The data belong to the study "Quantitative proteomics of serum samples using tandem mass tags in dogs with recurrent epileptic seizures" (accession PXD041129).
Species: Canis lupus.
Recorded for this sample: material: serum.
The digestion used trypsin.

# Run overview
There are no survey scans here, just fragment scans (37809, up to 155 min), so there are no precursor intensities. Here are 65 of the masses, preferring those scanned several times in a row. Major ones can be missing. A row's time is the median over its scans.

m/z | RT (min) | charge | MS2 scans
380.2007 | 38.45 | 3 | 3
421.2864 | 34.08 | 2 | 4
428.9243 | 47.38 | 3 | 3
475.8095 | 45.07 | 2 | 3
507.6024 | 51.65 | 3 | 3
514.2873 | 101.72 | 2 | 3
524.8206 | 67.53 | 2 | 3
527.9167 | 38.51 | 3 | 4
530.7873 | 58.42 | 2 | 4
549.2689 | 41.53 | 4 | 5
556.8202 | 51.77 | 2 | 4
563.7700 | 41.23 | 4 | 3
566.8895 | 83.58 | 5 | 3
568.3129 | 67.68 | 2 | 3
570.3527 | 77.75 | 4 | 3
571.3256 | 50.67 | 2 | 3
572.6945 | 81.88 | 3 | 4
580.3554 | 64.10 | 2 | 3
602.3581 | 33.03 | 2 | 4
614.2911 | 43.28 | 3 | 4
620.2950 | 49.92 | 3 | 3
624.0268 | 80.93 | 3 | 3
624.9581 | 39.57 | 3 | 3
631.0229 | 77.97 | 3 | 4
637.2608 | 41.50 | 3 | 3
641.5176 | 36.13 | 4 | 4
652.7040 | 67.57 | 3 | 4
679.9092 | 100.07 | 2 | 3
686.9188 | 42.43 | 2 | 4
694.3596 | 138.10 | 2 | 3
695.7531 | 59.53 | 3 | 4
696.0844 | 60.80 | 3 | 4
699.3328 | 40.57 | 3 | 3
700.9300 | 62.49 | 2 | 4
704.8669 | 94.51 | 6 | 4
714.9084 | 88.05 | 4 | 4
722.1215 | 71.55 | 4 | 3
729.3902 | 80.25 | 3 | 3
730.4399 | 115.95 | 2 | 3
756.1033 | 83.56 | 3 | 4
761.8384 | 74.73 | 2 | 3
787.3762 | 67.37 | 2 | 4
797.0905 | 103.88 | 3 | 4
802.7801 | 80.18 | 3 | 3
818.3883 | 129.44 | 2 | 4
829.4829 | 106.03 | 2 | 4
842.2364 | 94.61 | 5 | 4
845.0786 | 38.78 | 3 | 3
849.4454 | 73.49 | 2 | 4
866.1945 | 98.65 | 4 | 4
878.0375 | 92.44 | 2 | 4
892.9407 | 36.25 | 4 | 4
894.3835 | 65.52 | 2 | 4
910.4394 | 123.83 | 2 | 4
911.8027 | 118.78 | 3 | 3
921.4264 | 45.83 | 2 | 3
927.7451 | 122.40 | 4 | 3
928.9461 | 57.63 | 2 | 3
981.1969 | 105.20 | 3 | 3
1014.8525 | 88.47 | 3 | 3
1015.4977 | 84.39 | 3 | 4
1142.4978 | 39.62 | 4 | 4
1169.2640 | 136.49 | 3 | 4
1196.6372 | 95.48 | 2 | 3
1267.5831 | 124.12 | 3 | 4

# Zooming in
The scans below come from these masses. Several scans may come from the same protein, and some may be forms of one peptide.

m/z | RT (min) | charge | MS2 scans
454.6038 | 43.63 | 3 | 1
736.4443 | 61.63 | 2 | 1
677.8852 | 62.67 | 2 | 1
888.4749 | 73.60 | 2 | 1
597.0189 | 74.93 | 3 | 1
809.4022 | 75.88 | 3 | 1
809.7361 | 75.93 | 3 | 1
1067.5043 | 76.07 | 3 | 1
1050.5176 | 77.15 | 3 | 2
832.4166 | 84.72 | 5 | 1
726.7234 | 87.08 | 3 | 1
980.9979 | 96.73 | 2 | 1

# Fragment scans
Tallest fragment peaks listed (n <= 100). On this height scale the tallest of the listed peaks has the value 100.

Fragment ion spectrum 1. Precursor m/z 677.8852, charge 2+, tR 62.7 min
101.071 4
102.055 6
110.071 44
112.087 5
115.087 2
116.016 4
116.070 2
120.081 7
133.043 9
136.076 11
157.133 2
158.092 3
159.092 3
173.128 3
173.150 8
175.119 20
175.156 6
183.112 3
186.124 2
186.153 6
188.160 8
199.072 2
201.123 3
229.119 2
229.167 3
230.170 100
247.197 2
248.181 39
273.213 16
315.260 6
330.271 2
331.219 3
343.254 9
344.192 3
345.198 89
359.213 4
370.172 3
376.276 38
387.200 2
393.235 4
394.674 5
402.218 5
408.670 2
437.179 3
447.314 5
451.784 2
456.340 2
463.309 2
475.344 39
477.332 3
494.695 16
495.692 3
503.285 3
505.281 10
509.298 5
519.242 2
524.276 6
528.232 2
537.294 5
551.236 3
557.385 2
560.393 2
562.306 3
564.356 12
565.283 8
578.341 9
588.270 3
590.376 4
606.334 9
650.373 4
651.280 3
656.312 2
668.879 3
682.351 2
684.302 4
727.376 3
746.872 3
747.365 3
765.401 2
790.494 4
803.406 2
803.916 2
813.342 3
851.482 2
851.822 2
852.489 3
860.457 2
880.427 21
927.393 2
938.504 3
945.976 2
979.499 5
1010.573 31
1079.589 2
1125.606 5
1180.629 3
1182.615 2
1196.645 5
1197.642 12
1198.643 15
Fragment assignments: {"376.276": "y1+", "475.344": "y2+", "590.376": "y3+", "790.494": "y5+", "1010.573": "y7+", "345.198": "b1+", "402.218": "b2+", "565.283": "b3+", "765.401": "b5+", "880.427": "b6+", "979.499": "b7+", "668.879": "p-H2O++", "136.076": "immonium Y", "230.170": "intact tag"}
Likeliest peptide: (tmt)-N(deam)GYISDVK(tmt) (confidence 98%)
Protein: Coagulation factor XIII B chain (F13B, A0A8C0P1H6)

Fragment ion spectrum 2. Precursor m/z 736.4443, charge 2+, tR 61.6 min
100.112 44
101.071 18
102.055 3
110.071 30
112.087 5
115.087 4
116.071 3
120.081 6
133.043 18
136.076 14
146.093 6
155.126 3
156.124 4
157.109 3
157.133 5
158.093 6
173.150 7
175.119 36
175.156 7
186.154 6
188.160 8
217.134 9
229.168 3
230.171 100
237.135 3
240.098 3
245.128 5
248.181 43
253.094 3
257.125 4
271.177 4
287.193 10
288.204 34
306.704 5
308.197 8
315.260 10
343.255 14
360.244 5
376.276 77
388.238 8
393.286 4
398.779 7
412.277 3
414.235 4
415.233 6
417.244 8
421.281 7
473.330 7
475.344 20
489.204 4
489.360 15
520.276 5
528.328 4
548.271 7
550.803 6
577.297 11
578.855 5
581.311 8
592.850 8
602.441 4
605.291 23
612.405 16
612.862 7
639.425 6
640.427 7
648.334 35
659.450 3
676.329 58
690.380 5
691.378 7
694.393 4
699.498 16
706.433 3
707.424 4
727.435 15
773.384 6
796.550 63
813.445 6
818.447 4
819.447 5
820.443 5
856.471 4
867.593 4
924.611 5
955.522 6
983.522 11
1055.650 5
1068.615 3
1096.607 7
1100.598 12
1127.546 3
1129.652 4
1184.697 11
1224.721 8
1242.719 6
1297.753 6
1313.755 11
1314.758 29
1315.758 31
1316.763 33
Fragment assignments: {"376.276": "y1+", "489.360": "y2+", "602.441": "y3+", "699.498": "y4+", "796.550": "y5+", "398.779": "y5++", "867.593": "y6+", "924.611": "y7+", "287.193": "b1+", "388.238": "b2+", "548.271": "b3+", "605.291": "b4+", "676.329": "b5+", "773.384": "b6+", "983.522": "b8+", "1096.607": "b9+", "360.244": "a2+", "520.276": "a3+", "577.297": "a4+", "648.334": "a5+", "955.522": "a8+", "1068.615": "a9+", "727.435": "p-H2O++", "308.197": "internal-PPL", "421.281": "internal-PPLI", "133.043": "immonium C(cam)", "230.171": "intact tag"}
Likeliest peptide: (tmt)-GTC(cam)GAPPLIK(tmt) (confidence 90%)
Protein: Coagulation factor XIII B chain (F13B, A0A8C0P1H6)

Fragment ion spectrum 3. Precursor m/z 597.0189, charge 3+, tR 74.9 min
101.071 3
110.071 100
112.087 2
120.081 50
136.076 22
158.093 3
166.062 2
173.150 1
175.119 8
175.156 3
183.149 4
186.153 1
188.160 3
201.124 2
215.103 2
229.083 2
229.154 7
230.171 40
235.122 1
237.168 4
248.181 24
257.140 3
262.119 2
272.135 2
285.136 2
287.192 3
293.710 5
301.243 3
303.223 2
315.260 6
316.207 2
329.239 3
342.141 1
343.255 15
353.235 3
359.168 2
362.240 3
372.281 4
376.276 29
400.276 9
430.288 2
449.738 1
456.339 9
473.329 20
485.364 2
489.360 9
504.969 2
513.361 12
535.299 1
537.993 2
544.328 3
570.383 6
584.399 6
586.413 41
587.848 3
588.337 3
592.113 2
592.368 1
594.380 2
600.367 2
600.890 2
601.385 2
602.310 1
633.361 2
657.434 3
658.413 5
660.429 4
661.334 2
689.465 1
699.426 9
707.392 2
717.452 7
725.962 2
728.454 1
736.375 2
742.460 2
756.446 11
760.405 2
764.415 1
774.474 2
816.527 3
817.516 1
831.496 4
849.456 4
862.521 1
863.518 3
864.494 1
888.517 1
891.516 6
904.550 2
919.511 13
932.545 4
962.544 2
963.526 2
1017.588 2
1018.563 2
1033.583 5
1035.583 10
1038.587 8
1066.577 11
Fragment assignments: {"376.276": "y1+", "489.360": "y2+", "586.413": "y3+", "293.710": "y3++", "362.240": "y4++", "343.255": "b1+", "456.339": "b2+", "584.399": "b3+", "699.426": "b4+", "756.446": "b5+", "919.511": "b6+", "1066.577": "b7+", "707.392": "b10++", "315.260": "a1+", "728.454": "a5+", "891.516": "a6+", "1038.587": "a7+", "235.122": "internal-HP", "257.140": "internal-FH-CO", "285.136": "internal-FH", "101.071": "immonium Q", "110.071": "immonium H", "120.081": "immonium F", "136.076": "immonium Y", "230.171": "intact tag"}
Likeliest peptide: (tmt)-LIQN(deam)GYFHPIK(tmt) (confidence 99%)
Protein: Coagulation factor XIII B chain (F13B, A0A8C0P1H6)

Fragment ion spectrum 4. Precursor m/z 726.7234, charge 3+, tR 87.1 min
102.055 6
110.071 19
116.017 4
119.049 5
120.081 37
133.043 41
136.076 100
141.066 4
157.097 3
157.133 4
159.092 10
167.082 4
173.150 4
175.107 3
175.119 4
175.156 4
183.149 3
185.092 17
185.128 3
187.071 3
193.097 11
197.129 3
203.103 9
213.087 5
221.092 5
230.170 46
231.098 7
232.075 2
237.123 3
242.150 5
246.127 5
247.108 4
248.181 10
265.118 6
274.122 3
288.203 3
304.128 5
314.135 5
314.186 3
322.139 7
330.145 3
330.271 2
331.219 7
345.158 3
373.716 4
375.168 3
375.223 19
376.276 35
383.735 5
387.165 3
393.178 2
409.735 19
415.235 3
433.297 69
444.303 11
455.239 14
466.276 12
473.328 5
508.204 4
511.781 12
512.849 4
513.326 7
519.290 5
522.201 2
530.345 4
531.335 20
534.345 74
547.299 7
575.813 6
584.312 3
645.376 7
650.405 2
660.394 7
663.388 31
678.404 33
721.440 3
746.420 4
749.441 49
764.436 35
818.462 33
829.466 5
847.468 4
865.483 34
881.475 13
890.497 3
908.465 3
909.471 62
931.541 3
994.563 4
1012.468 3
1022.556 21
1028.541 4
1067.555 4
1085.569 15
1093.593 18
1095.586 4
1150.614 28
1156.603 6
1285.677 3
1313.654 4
Fragment assignments: {"376.276": "y1+", "433.297": "y2+", "534.345": "y3+", "663.388": "y4+", "764.436": "y5+", "865.483": "y6+", "1028.541": "y7+", "1085.569": "y8+", "1156.603": "y9+", "331.219": "b1+", "444.303": "b2+", "531.335": "b3+", "678.404": "b4+", "749.441": "b5+", "909.471": "b6+", "1022.556": "b7+", "1093.593": "b8+", "1150.614": "b9+", "645.376": "y4-H2O+", "746.420": "y5-H2O+", "373.716": "y5-H2O++", "847.468": "y6-H2O+", "1067.555": "y8-H2O+", "513.326": "b3-H2O+", "660.394": "b4-H2O+", "650.405": "a4+", "721.440": "a5+", "881.475": "a6+", "994.563": "a7+", "157.133": "internal-LA-CO", "175.107": "internal-TT-CO", "185.092": "internal-TT-H2O", "185.128": "internal-LA", "193.097": "internal-GY-CO", "203.103": "internal-TT", "213.087": "internal-TE-H2O", "221.092": "internal-GY", "231.098": "internal-TE", "232.075": "internal-AC(cam)", "237.123": "internal-YT-CO", "242.150": "internal-LAG", "246.127": "internal-C(cam)L-CO", "247.108": "internal-YT-H2O", "265.118": "internal-YT", "274.122": "internal-C(cam)L", "304.128": "internal-GYT-H2O", "322.139": "internal-GYT", "345.158": "internal-AC(cam)L", "393.178": "internal-AGYT", "102.055": "immonium E", "120.081": "immonium F", "133.043": "immonium C(cam)", "136.076": "immonium Y", "230.170": "intact tag"}
Likeliest peptide: (tmt)-TLSFAC(cam)LAGYTTETGK(tmt) (confidence 99%)
Protein: Coagulation factor XIII B chain (F13B, A0A8C0P1H6)

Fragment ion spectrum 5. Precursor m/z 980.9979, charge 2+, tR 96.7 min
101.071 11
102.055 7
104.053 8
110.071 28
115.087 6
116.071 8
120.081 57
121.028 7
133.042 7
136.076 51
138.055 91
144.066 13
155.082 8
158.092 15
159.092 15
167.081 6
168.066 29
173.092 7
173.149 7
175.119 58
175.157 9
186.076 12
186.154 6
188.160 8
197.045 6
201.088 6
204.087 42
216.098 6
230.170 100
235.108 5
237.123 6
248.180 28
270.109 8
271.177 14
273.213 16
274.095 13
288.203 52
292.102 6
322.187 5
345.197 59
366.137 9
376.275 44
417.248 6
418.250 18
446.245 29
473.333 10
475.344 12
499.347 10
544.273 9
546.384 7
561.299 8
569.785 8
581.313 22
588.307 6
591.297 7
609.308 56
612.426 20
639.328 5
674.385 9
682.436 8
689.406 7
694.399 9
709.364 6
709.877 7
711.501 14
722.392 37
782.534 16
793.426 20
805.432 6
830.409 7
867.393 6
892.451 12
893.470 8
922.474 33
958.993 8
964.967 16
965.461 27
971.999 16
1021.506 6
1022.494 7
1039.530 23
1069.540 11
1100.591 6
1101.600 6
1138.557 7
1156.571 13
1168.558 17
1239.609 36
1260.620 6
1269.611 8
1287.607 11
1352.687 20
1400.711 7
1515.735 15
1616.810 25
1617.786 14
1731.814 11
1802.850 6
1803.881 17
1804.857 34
Fragment assignments: {"175.119": "y1+", "288.203": "y2+", "417.248": "y3+", "561.299": "y5+", "674.385": "y6+", "805.432": "y7+", "892.451": "y8+", "1039.530": "y9+", "1168.558": "y10+", "1239.609": "y11+", "1352.687": "y12+", "1515.735": "y13+", "1616.810": "y14+", "345.197": "b1+", "446.245": "b2+", "609.308": "b3+", "722.392": "b4+", "793.426": "b5+", "922.474": "b6+", "1069.540": "b7+", "1156.571": "b8+", "1287.607": "b9+", "1400.711": "b10+", "158.092": "y1-NH3+", "271.177": "y2-NH3+", "544.273": "y5-NH3+", "1021.506": "y9-H2O+", "1022.494": "y9-NH3+", "591.297": "b3-H2O+", "1138.557": "b8-H2O+", "1269.611": "b9-H2O+", "418.250": "a2+", "581.313": "a3+", "694.399": "a4+", "971.999": "p-H2O++", "173.092": "internal-AE-CO", "201.088": "internal-AE", "235.108": "internal-FS", "102.055": "immonium E", "104.053": "immonium M", "120.081": "immonium F", "136.076": "immonium Y", "230.170": "intact tag"}
Likeliest peptide: (tmt)-DTYIAEFSMIGSELR (confidence 99%)
Protein: Coagulation factor XIII B chain (F13B, A0A8C0P1H6)

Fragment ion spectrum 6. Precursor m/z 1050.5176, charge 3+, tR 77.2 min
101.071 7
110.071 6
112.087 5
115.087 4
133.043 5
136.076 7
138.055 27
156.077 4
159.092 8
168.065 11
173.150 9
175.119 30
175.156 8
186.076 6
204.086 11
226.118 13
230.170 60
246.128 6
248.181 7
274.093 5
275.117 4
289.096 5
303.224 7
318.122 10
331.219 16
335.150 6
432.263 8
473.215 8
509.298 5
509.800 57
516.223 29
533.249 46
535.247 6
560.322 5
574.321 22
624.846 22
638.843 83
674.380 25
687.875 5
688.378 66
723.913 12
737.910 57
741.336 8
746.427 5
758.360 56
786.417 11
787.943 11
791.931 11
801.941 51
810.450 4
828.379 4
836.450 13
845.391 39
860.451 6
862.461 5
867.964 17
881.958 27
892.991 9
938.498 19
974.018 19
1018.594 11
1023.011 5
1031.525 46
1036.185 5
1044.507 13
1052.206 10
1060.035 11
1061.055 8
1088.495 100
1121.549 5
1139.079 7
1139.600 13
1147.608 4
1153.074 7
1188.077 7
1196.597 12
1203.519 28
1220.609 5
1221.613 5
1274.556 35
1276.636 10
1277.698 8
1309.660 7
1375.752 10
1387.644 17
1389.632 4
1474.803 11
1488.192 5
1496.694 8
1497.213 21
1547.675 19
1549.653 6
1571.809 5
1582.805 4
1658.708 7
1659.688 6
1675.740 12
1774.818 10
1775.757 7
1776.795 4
Fragment assignments: {"175.119": "y1+", "335.150": "y2+", "533.249": "y4+", "758.360": "y6+", "845.391": "y7+", "1088.495": "y9+", "1203.519": "y10+", "1274.556": "y11+", "1387.644": "y12+", "1547.675": "y13+", "1675.740": "y14+", "331.219": "b1+", "432.263": "b2+", "1018.594": "b6+", "509.800": "b6++", "574.321": "b7++", "638.843": "b8++", "1375.752": "b9+", "688.378": "b9++", "1474.803": "b10+", "737.910": "b10++", "801.941": "b11++", "881.958": "b12++", "938.498": "b13++", "974.018": "b14++", "1031.525": "b15++", "1060.035": "b16++", "1153.074": "b17++", "1196.597": "b18++", "318.122": "y2-NH3+", "516.223": "y4-NH3+", "741.336": "y6-NH3+", "1658.708": "y14-NH3+", "1023.011": "b15-NH3++", "1188.077": "b18-NH3++", "303.224": "a1+", "1044.507": "p-H2O+++", "226.118": "internal-PQ", "289.096": "internal-QC(cam)", "473.215": "internal-QC(cam)LA", "101.071": "immonium Q", "112.087": "immonium R-NH3", "133.043": "immonium C(cam)", "159.092": "immonium W", "230.170": "intact tag"}
Likeliest peptide: (tmt)-TTGGK(tmt)DEEVVQC(cam)LADGWSPQPTC(cam)R (confidence 99%)
Protein: Coagulation factor XIII B chain (F13B, A0A8C0P1H6)

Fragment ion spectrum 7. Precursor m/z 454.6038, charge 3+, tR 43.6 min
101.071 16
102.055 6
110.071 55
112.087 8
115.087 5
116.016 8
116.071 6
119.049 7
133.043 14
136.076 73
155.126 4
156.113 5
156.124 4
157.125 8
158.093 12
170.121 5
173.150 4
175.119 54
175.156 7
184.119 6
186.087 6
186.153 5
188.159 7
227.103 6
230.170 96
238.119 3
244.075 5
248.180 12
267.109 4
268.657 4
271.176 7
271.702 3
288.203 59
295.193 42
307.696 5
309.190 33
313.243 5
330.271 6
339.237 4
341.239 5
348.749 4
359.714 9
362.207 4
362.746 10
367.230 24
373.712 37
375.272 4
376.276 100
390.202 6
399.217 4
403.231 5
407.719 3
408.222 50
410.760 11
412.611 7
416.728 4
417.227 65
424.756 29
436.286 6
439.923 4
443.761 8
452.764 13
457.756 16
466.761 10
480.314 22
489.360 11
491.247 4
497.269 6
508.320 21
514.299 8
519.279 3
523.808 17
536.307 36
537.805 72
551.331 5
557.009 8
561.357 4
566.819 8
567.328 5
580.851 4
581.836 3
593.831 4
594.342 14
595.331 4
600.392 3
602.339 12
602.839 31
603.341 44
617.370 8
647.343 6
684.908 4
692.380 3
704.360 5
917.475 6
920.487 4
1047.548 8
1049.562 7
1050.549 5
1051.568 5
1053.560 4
Fragment assignments: {"175.119": "y1+", "288.203": "y2+", "514.299": "y4+", "436.286": "y5++", "390.202": "b1+", "491.247": "b2+", "424.756": "b3++", "537.805": "b5++", "594.342": "b6++", "158.093": "y1-NH3+", "271.176": "y2-NH3+", "497.269": "y4-NH3+", "362.207": "a1+", "102.055": "immonium E", "112.087": "immonium R-NH3", "133.043": "immonium C(cam)", "230.170": "intact tag"}
Likeliest peptide: (tmt)-C(cam)TK(tmt)PELR (confidence 90%)
Protein: Coagulation factor XIII B chain (F13B, A0A8C0P1H6)

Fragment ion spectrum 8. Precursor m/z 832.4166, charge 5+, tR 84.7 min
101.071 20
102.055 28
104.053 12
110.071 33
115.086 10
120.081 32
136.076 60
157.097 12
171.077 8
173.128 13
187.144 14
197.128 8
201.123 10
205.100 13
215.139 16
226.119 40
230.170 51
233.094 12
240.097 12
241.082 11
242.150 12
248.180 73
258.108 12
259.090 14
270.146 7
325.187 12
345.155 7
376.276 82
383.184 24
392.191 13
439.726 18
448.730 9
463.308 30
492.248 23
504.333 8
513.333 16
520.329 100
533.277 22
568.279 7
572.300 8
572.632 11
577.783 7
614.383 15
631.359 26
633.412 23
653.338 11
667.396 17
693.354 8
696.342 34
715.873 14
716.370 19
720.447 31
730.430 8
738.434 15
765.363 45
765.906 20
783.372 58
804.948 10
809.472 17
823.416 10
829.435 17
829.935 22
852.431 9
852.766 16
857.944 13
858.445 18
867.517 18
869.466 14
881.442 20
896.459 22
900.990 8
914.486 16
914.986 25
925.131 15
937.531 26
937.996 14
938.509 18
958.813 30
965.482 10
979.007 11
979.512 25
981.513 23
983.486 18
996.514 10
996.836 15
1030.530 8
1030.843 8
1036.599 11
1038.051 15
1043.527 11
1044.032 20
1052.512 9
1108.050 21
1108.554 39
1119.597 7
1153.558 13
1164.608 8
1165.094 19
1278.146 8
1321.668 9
Fragment assignments: no ion series assigned
Likeliest peptide: no confident match
Part of the spectrum fits: (tmt)-SHELQLNNHQVQGLEEELQFSLGSK(tmt)/4 at m/z 831.44, with y1+ 376.276, y2+ 463.308, y3+ 520.329, y4+ 633.412, y5+ 720.447, y6+ 867.517, b6+ 937.531

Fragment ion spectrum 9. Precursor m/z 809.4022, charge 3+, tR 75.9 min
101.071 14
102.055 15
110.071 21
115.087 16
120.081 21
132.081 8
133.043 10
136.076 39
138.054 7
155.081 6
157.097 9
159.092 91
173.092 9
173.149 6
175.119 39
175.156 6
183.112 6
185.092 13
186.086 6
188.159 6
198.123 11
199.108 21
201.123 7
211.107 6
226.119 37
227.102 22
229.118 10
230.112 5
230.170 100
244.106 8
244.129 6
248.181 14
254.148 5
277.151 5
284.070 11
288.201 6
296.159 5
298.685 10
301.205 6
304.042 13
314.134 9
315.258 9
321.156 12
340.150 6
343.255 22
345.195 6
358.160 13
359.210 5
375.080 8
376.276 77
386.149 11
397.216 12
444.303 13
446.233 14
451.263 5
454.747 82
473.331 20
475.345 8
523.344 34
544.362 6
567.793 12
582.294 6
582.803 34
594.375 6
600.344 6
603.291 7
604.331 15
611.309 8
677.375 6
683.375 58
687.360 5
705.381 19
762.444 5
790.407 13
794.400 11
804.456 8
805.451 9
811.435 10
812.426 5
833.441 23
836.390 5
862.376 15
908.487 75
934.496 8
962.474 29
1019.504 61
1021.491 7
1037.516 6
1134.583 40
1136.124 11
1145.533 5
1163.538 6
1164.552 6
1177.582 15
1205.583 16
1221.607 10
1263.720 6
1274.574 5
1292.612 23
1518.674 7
Fragment assignments: {"376.276": "y1+", "523.344": "y2+", "683.375": "y3+", "811.435": "y4+", "908.487": "y5+", "454.747": "y5++", "1134.583": "y7+", "567.793": "y7++", "1221.607": "y8+", "611.309": "y8++", "343.255": "b1+", "444.303": "b2+", "604.331": "b3+", "705.381": "b4+", "833.441": "b5+", "962.474": "b6+", "1019.504": "b7+", "1205.583": "b8+", "1292.612": "b9+", "794.400": "y4-NH3+", "446.233": "y5-NH3++", "315.258": "a1+", "1177.582": "a8+", "157.097": "internal-SP-CO", "185.092": "internal-SP", "198.123": "internal-PQ-CO", "199.108": "internal-PE-CO", "226.119": "internal-PQ", "227.102": "internal-PE", "230.112": "internal-TQ", "244.106": "internal-GW", "314.134": "internal-SPE", "386.149": "internal-PQC(cam)", "101.071": "immonium Q", "102.055": "immonium E", "120.081": "immonium F", "133.043": "immonium C(cam)", "159.092": "immonium W", "230.170": "intact tag"}
Likeliest peptide: (tmt)-ITC(cam)TQEGWSPEPQC(cam)FK(tmt) (confidence 99%)
Protein: Coagulation factor XIII B chain (F13B, A0A8C0P1H6)

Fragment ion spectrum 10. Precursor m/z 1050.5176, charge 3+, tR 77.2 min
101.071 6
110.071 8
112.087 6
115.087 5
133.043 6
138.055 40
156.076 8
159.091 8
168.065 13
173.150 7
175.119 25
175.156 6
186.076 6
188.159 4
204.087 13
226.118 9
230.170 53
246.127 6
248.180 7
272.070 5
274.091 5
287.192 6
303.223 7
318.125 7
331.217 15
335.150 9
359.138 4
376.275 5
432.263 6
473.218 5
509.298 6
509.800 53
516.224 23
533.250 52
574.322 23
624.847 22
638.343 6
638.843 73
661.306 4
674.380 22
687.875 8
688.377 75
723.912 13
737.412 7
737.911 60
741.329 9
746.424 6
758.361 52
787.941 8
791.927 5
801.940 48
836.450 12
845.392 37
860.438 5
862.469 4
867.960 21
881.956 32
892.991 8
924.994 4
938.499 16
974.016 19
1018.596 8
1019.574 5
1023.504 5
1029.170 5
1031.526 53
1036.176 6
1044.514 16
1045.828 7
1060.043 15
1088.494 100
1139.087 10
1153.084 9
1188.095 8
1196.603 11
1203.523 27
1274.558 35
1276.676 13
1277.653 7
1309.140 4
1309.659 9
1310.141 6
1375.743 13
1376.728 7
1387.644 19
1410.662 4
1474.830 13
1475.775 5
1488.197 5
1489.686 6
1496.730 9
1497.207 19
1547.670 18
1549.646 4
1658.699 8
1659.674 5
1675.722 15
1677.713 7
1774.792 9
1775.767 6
The same precursor as scan 6 and at about the same time. The peaks in common include that scan's y6+, y7+, y9+, y10+, y11+, y12+, y13+ and y14+.
Fragment assignments: {"175.119": "y1+", "335.150": "y2+", "533.250": "y4+", "661.306": "y5+", "758.361": "y6+", "845.392": "y7+", "1088.494": "y9+", "1203.523": "y10+", "1274.558": "y11+", "1387.644": "y12+", "1547.670": "y13+", "1675.722": "y14+", "1774.792": "y15+", "331.217": "b1+", "432.263": "b2+", "1018.596": "b6+", "509.800": "b6++", "574.322": "b7++", "1276.676": "b8+", "638.843": "b8++", "1375.743": "b9+", "688.377": "b9++", "737.911": "b10++", "801.940": "b11++", "881.956": "b12++", "938.499": "b13++", "974.016": "b14++", "1031.526": "b15++", "1060.043": "b16++", "1153.084": "b17++", "1196.603": "b18++", "1309.140": "b20++", "318.125": "y2-NH3+", "516.224": "y4-NH3+", "741.329": "y6-NH3+", "1658.699": "y14-NH3+", "303.223": "a1+", "1044.514": "p-H2O+++", "226.118": "internal-PQ", "359.138": "internal-PTC(cam)", "473.218": "internal-QC(cam)LA", "101.071": "immonium Q", "112.087": "immonium R-NH3", "133.043": "immonium C(cam)", "159.091": "immonium W", "230.170": "intact tag"}
Likeliest peptide: (tmt)-TTGGK(tmt)DEEVVQC(cam)LADGWSPQPTC(cam)R (confidence 99%)
Protein: Coagulation factor XIII B chain (F13B, A0A8C0P1H6)

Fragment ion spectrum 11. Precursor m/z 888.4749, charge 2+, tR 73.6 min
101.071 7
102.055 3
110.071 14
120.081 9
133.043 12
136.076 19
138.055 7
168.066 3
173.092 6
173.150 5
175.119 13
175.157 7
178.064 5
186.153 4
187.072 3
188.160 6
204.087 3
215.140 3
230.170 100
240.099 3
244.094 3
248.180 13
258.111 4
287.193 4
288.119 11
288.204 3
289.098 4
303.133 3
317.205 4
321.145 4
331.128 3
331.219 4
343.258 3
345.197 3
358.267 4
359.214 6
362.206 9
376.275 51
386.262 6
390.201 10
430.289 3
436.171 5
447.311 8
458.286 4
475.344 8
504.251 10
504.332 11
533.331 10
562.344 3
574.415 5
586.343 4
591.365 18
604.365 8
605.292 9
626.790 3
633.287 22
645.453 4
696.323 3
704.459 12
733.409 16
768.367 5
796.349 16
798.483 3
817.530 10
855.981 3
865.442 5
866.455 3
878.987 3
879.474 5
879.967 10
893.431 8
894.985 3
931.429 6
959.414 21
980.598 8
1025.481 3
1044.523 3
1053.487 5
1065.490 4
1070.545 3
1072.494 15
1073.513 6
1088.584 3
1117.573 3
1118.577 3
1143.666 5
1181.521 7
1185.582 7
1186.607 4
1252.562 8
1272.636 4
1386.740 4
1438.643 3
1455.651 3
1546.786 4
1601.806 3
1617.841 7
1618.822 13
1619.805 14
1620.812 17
Fragment assignments: {"376.275": "y1+", "447.311": "y2+", "504.332": "y3+", "591.365": "y4+", "704.459": "y5+", "817.530": "y6+", "980.598": "y7+", "1143.666": "y8+", "1386.740": "y10+", "390.201": "b1+", "504.251": "b2+", "633.287": "b3+", "796.349": "b4+", "959.414": "b5+", "1072.494": "b6+", "1185.582": "b7+", "358.267": "y1-H2O+", "430.289": "y2-NH3+", "362.206": "a1+", "605.292": "a3+", "879.474": "p-H2O++", "879.967": "p-NH3++", "102.055": "immonium E", "133.043": "immonium C(cam)", "136.076": "immonium Y", "230.170": "intact tag"}
Likeliest peptide: (tmt)-C(cam)NEYYLLSGAK(tmt) (confidence 99%)
Protein: Coagulation factor XIII B chain (F13B, A0A8C0P1H6)

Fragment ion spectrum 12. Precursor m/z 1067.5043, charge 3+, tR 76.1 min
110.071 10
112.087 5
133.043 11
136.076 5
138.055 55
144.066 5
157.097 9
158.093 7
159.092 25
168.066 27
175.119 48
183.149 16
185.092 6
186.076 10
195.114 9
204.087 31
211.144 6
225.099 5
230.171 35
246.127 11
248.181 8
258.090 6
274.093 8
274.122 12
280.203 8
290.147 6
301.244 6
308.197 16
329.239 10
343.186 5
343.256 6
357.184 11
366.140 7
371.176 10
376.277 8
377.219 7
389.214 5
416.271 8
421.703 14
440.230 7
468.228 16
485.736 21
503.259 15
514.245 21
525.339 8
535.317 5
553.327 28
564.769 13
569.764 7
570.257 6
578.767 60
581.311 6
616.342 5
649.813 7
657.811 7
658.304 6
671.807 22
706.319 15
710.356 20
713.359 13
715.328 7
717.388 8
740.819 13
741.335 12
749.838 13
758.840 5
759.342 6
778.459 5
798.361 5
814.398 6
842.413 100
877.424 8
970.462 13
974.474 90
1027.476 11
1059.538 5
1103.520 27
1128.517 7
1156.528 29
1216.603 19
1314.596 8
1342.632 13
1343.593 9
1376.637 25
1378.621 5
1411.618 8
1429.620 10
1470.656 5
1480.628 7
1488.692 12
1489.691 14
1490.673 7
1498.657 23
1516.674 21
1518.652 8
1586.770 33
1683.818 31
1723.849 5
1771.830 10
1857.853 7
Fragment assignments: {"175.119": "y1+", "290.147": "y2+", "389.214": "y3+", "195.114": "y3++", "503.259": "y4+", "616.342": "y5+", "717.388": "y6+", "877.424": "y7+", "974.474": "y8+", "1103.520": "y9+", "1216.603": "y10+", "1376.637": "y11+", "1586.770": "y13+", "1683.818": "y14+", "329.239": "b1+", "416.271": "b2+", "553.327": "b3+", "713.359": "b4+", "357.184": "b4++", "842.413": "b5+", "421.703": "b5++", "970.462": "b6+", "485.736": "b6++", "1027.476": "b7+", "514.245": "b7++", "1156.528": "b8+", "578.767": "b8++", "671.807": "b9++", "1429.620": "b10+", "715.328": "b10++", "1516.674": "b11+", "758.840": "b11++", "158.093": "y1-NH3+", "535.317": "b3-H2O+", "569.764": "b8-H2O++", "570.257": "b8-NH3++", "1411.618": "b10-H2O+", "706.319": "b10-H2O++", "1498.657": "b11-H2O+", "749.838": "b11-H2O++", "798.361": "b12-H2O++", "301.244": "a1+", "525.339": "a3+", "157.097": "internal-SP-CO", "183.149": "internal-PI-CO", "185.092": "internal-SP", "211.144": "internal-PI", "225.099": "internal-SH", "246.127": "internal-IC(cam)-CO", "258.090": "internal-PC(cam)", "274.122": "internal-IC(cam)", "308.197": "internal-PPI", "371.176": "internal-PIC(cam)", "468.228": "internal-PPIC(cam)", "581.311": "internal-PPIC(cam)L", "710.356": "internal-PPIC(cam)LE", "110.071": "immonium H", "112.087": "immonium R-NH3", "133.043": "immonium C(cam)", "159.092": "immonium W", "230.171": "intact tag", "759.342": "b11++ M+1"}
Likeliest peptide: (tmt)-VSHC(cam)EQGEWSSPPIC(cam)LEPC(cam)TINVDR at M+1 (confidence 99%)
Protein: Coagulation factor XIII B chain (F13B, A0A8C0P1H6)

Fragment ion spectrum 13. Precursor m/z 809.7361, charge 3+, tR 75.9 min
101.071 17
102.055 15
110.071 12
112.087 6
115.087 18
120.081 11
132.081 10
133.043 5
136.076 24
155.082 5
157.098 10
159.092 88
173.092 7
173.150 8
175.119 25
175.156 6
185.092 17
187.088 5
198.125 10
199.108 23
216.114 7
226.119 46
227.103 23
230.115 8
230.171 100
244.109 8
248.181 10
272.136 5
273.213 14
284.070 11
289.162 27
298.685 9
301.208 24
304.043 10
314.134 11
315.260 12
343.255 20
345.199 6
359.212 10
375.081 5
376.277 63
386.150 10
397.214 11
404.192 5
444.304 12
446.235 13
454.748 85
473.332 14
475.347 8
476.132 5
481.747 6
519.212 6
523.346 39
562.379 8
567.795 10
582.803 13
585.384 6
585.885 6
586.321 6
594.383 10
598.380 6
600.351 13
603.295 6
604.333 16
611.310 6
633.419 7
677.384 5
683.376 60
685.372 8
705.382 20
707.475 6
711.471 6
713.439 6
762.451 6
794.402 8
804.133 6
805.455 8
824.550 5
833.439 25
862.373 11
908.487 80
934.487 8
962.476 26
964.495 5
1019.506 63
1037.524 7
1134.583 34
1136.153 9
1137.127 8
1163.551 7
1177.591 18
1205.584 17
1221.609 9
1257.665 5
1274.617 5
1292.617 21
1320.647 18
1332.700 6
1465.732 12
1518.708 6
Fragment assignments: {"376.277": "y1+", "523.346": "y2+", "683.376": "y3+", "908.487": "y5+", "454.748": "y5++", "1037.524": "y6+", "1134.583": "y7+", "567.795": "y7++", "1221.609": "y8+", "611.310": "y8++", "343.255": "b1+", "444.304": "b2+", "604.333": "b3+", "705.382": "b4+", "833.439": "b5+", "962.476": "b6+", "1019.506": "b7+", "1205.584": "b8+", "1292.617": "b9+", "1518.708": "b11+", "794.402": "y4-NH3+", "446.235": "y5-NH3++", "586.321": "b3-H2O+", "315.260": "a1+", "677.384": "a4+", "934.487": "a6+", "1177.591": "a8+", "157.098": "internal-SP-CO", "185.092": "internal-SP", "198.125": "internal-PQ-CO", "199.108": "internal-PE-CO", "216.114": "internal-GW-CO", "226.119": "internal-PQ", "227.103": "internal-PE", "230.115": "internal-TQ", "244.109": "internal-GW", "314.134": "internal-SPE", "386.150": "internal-PQC(cam)", "101.071": "immonium Q", "102.055": "immonium E", "120.081": "immonium F", "133.043": "immonium C(cam)", "159.092": "immonium W", "230.171": "intact tag"}
Likeliest peptide: (tmt)-ITC(cam)TQEGWSPEPQC(cam)FK(tmt) at M+1 (confidence 99%)
Protein: Coagulation factor XIII B chain (F13B, A0A8C0P1H6)

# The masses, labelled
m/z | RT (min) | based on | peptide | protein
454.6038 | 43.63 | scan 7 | (tmt)-C(cam)TK(tmt)PELR | F13B
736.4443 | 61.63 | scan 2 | (tmt)-GTC(cam)GAPPLIK(tmt) | F13B
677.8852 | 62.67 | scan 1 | (tmt)-N(deam)GYISDVK(tmt) | F13B
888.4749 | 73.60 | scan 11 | (tmt)-C(cam)NEYYLLSGAK(tmt) | F13B
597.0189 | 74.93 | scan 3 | (tmt)-LIQN(deam)GYFHPIK(tmt) | F13B
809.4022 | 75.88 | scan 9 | (tmt)-ITC(cam)TQEGWSPEPQC(cam)FK(tmt) | F13B
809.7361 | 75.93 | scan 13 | (tmt)-ITC(cam)TQEGWSPEPQC(cam)FK(tmt) at M+1 | F13B
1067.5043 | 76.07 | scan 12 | (tmt)-VSHC(cam)EQGEWSSPPIC(cam)LEPC(cam)TINVDR at M+1 | F13B
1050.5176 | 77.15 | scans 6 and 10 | (tmt)-TTGGK(tmt)DEEVVQC(cam)LADGWSPQPTC(cam)R | F13B
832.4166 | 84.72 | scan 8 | unknown | -
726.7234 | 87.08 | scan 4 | (tmt)-TLSFAC(cam)LAGYTTETGK(tmt) | F13B
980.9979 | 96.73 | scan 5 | (tmt)-DTYIAEFSMIGSELR | F13B

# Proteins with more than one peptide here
- Scans 1, 2, 3, 4, 5, 6, 7, 9, 10, 11, 12 and 13: 10 peptides of Coagulation factor XIII B chain (F13B, A0A8C0P1H6). These scans cover residues 6-21, 26-41, 43-57, 76-99, 170-180, 376-411, 473-482 and 570-584 of its 681 residues.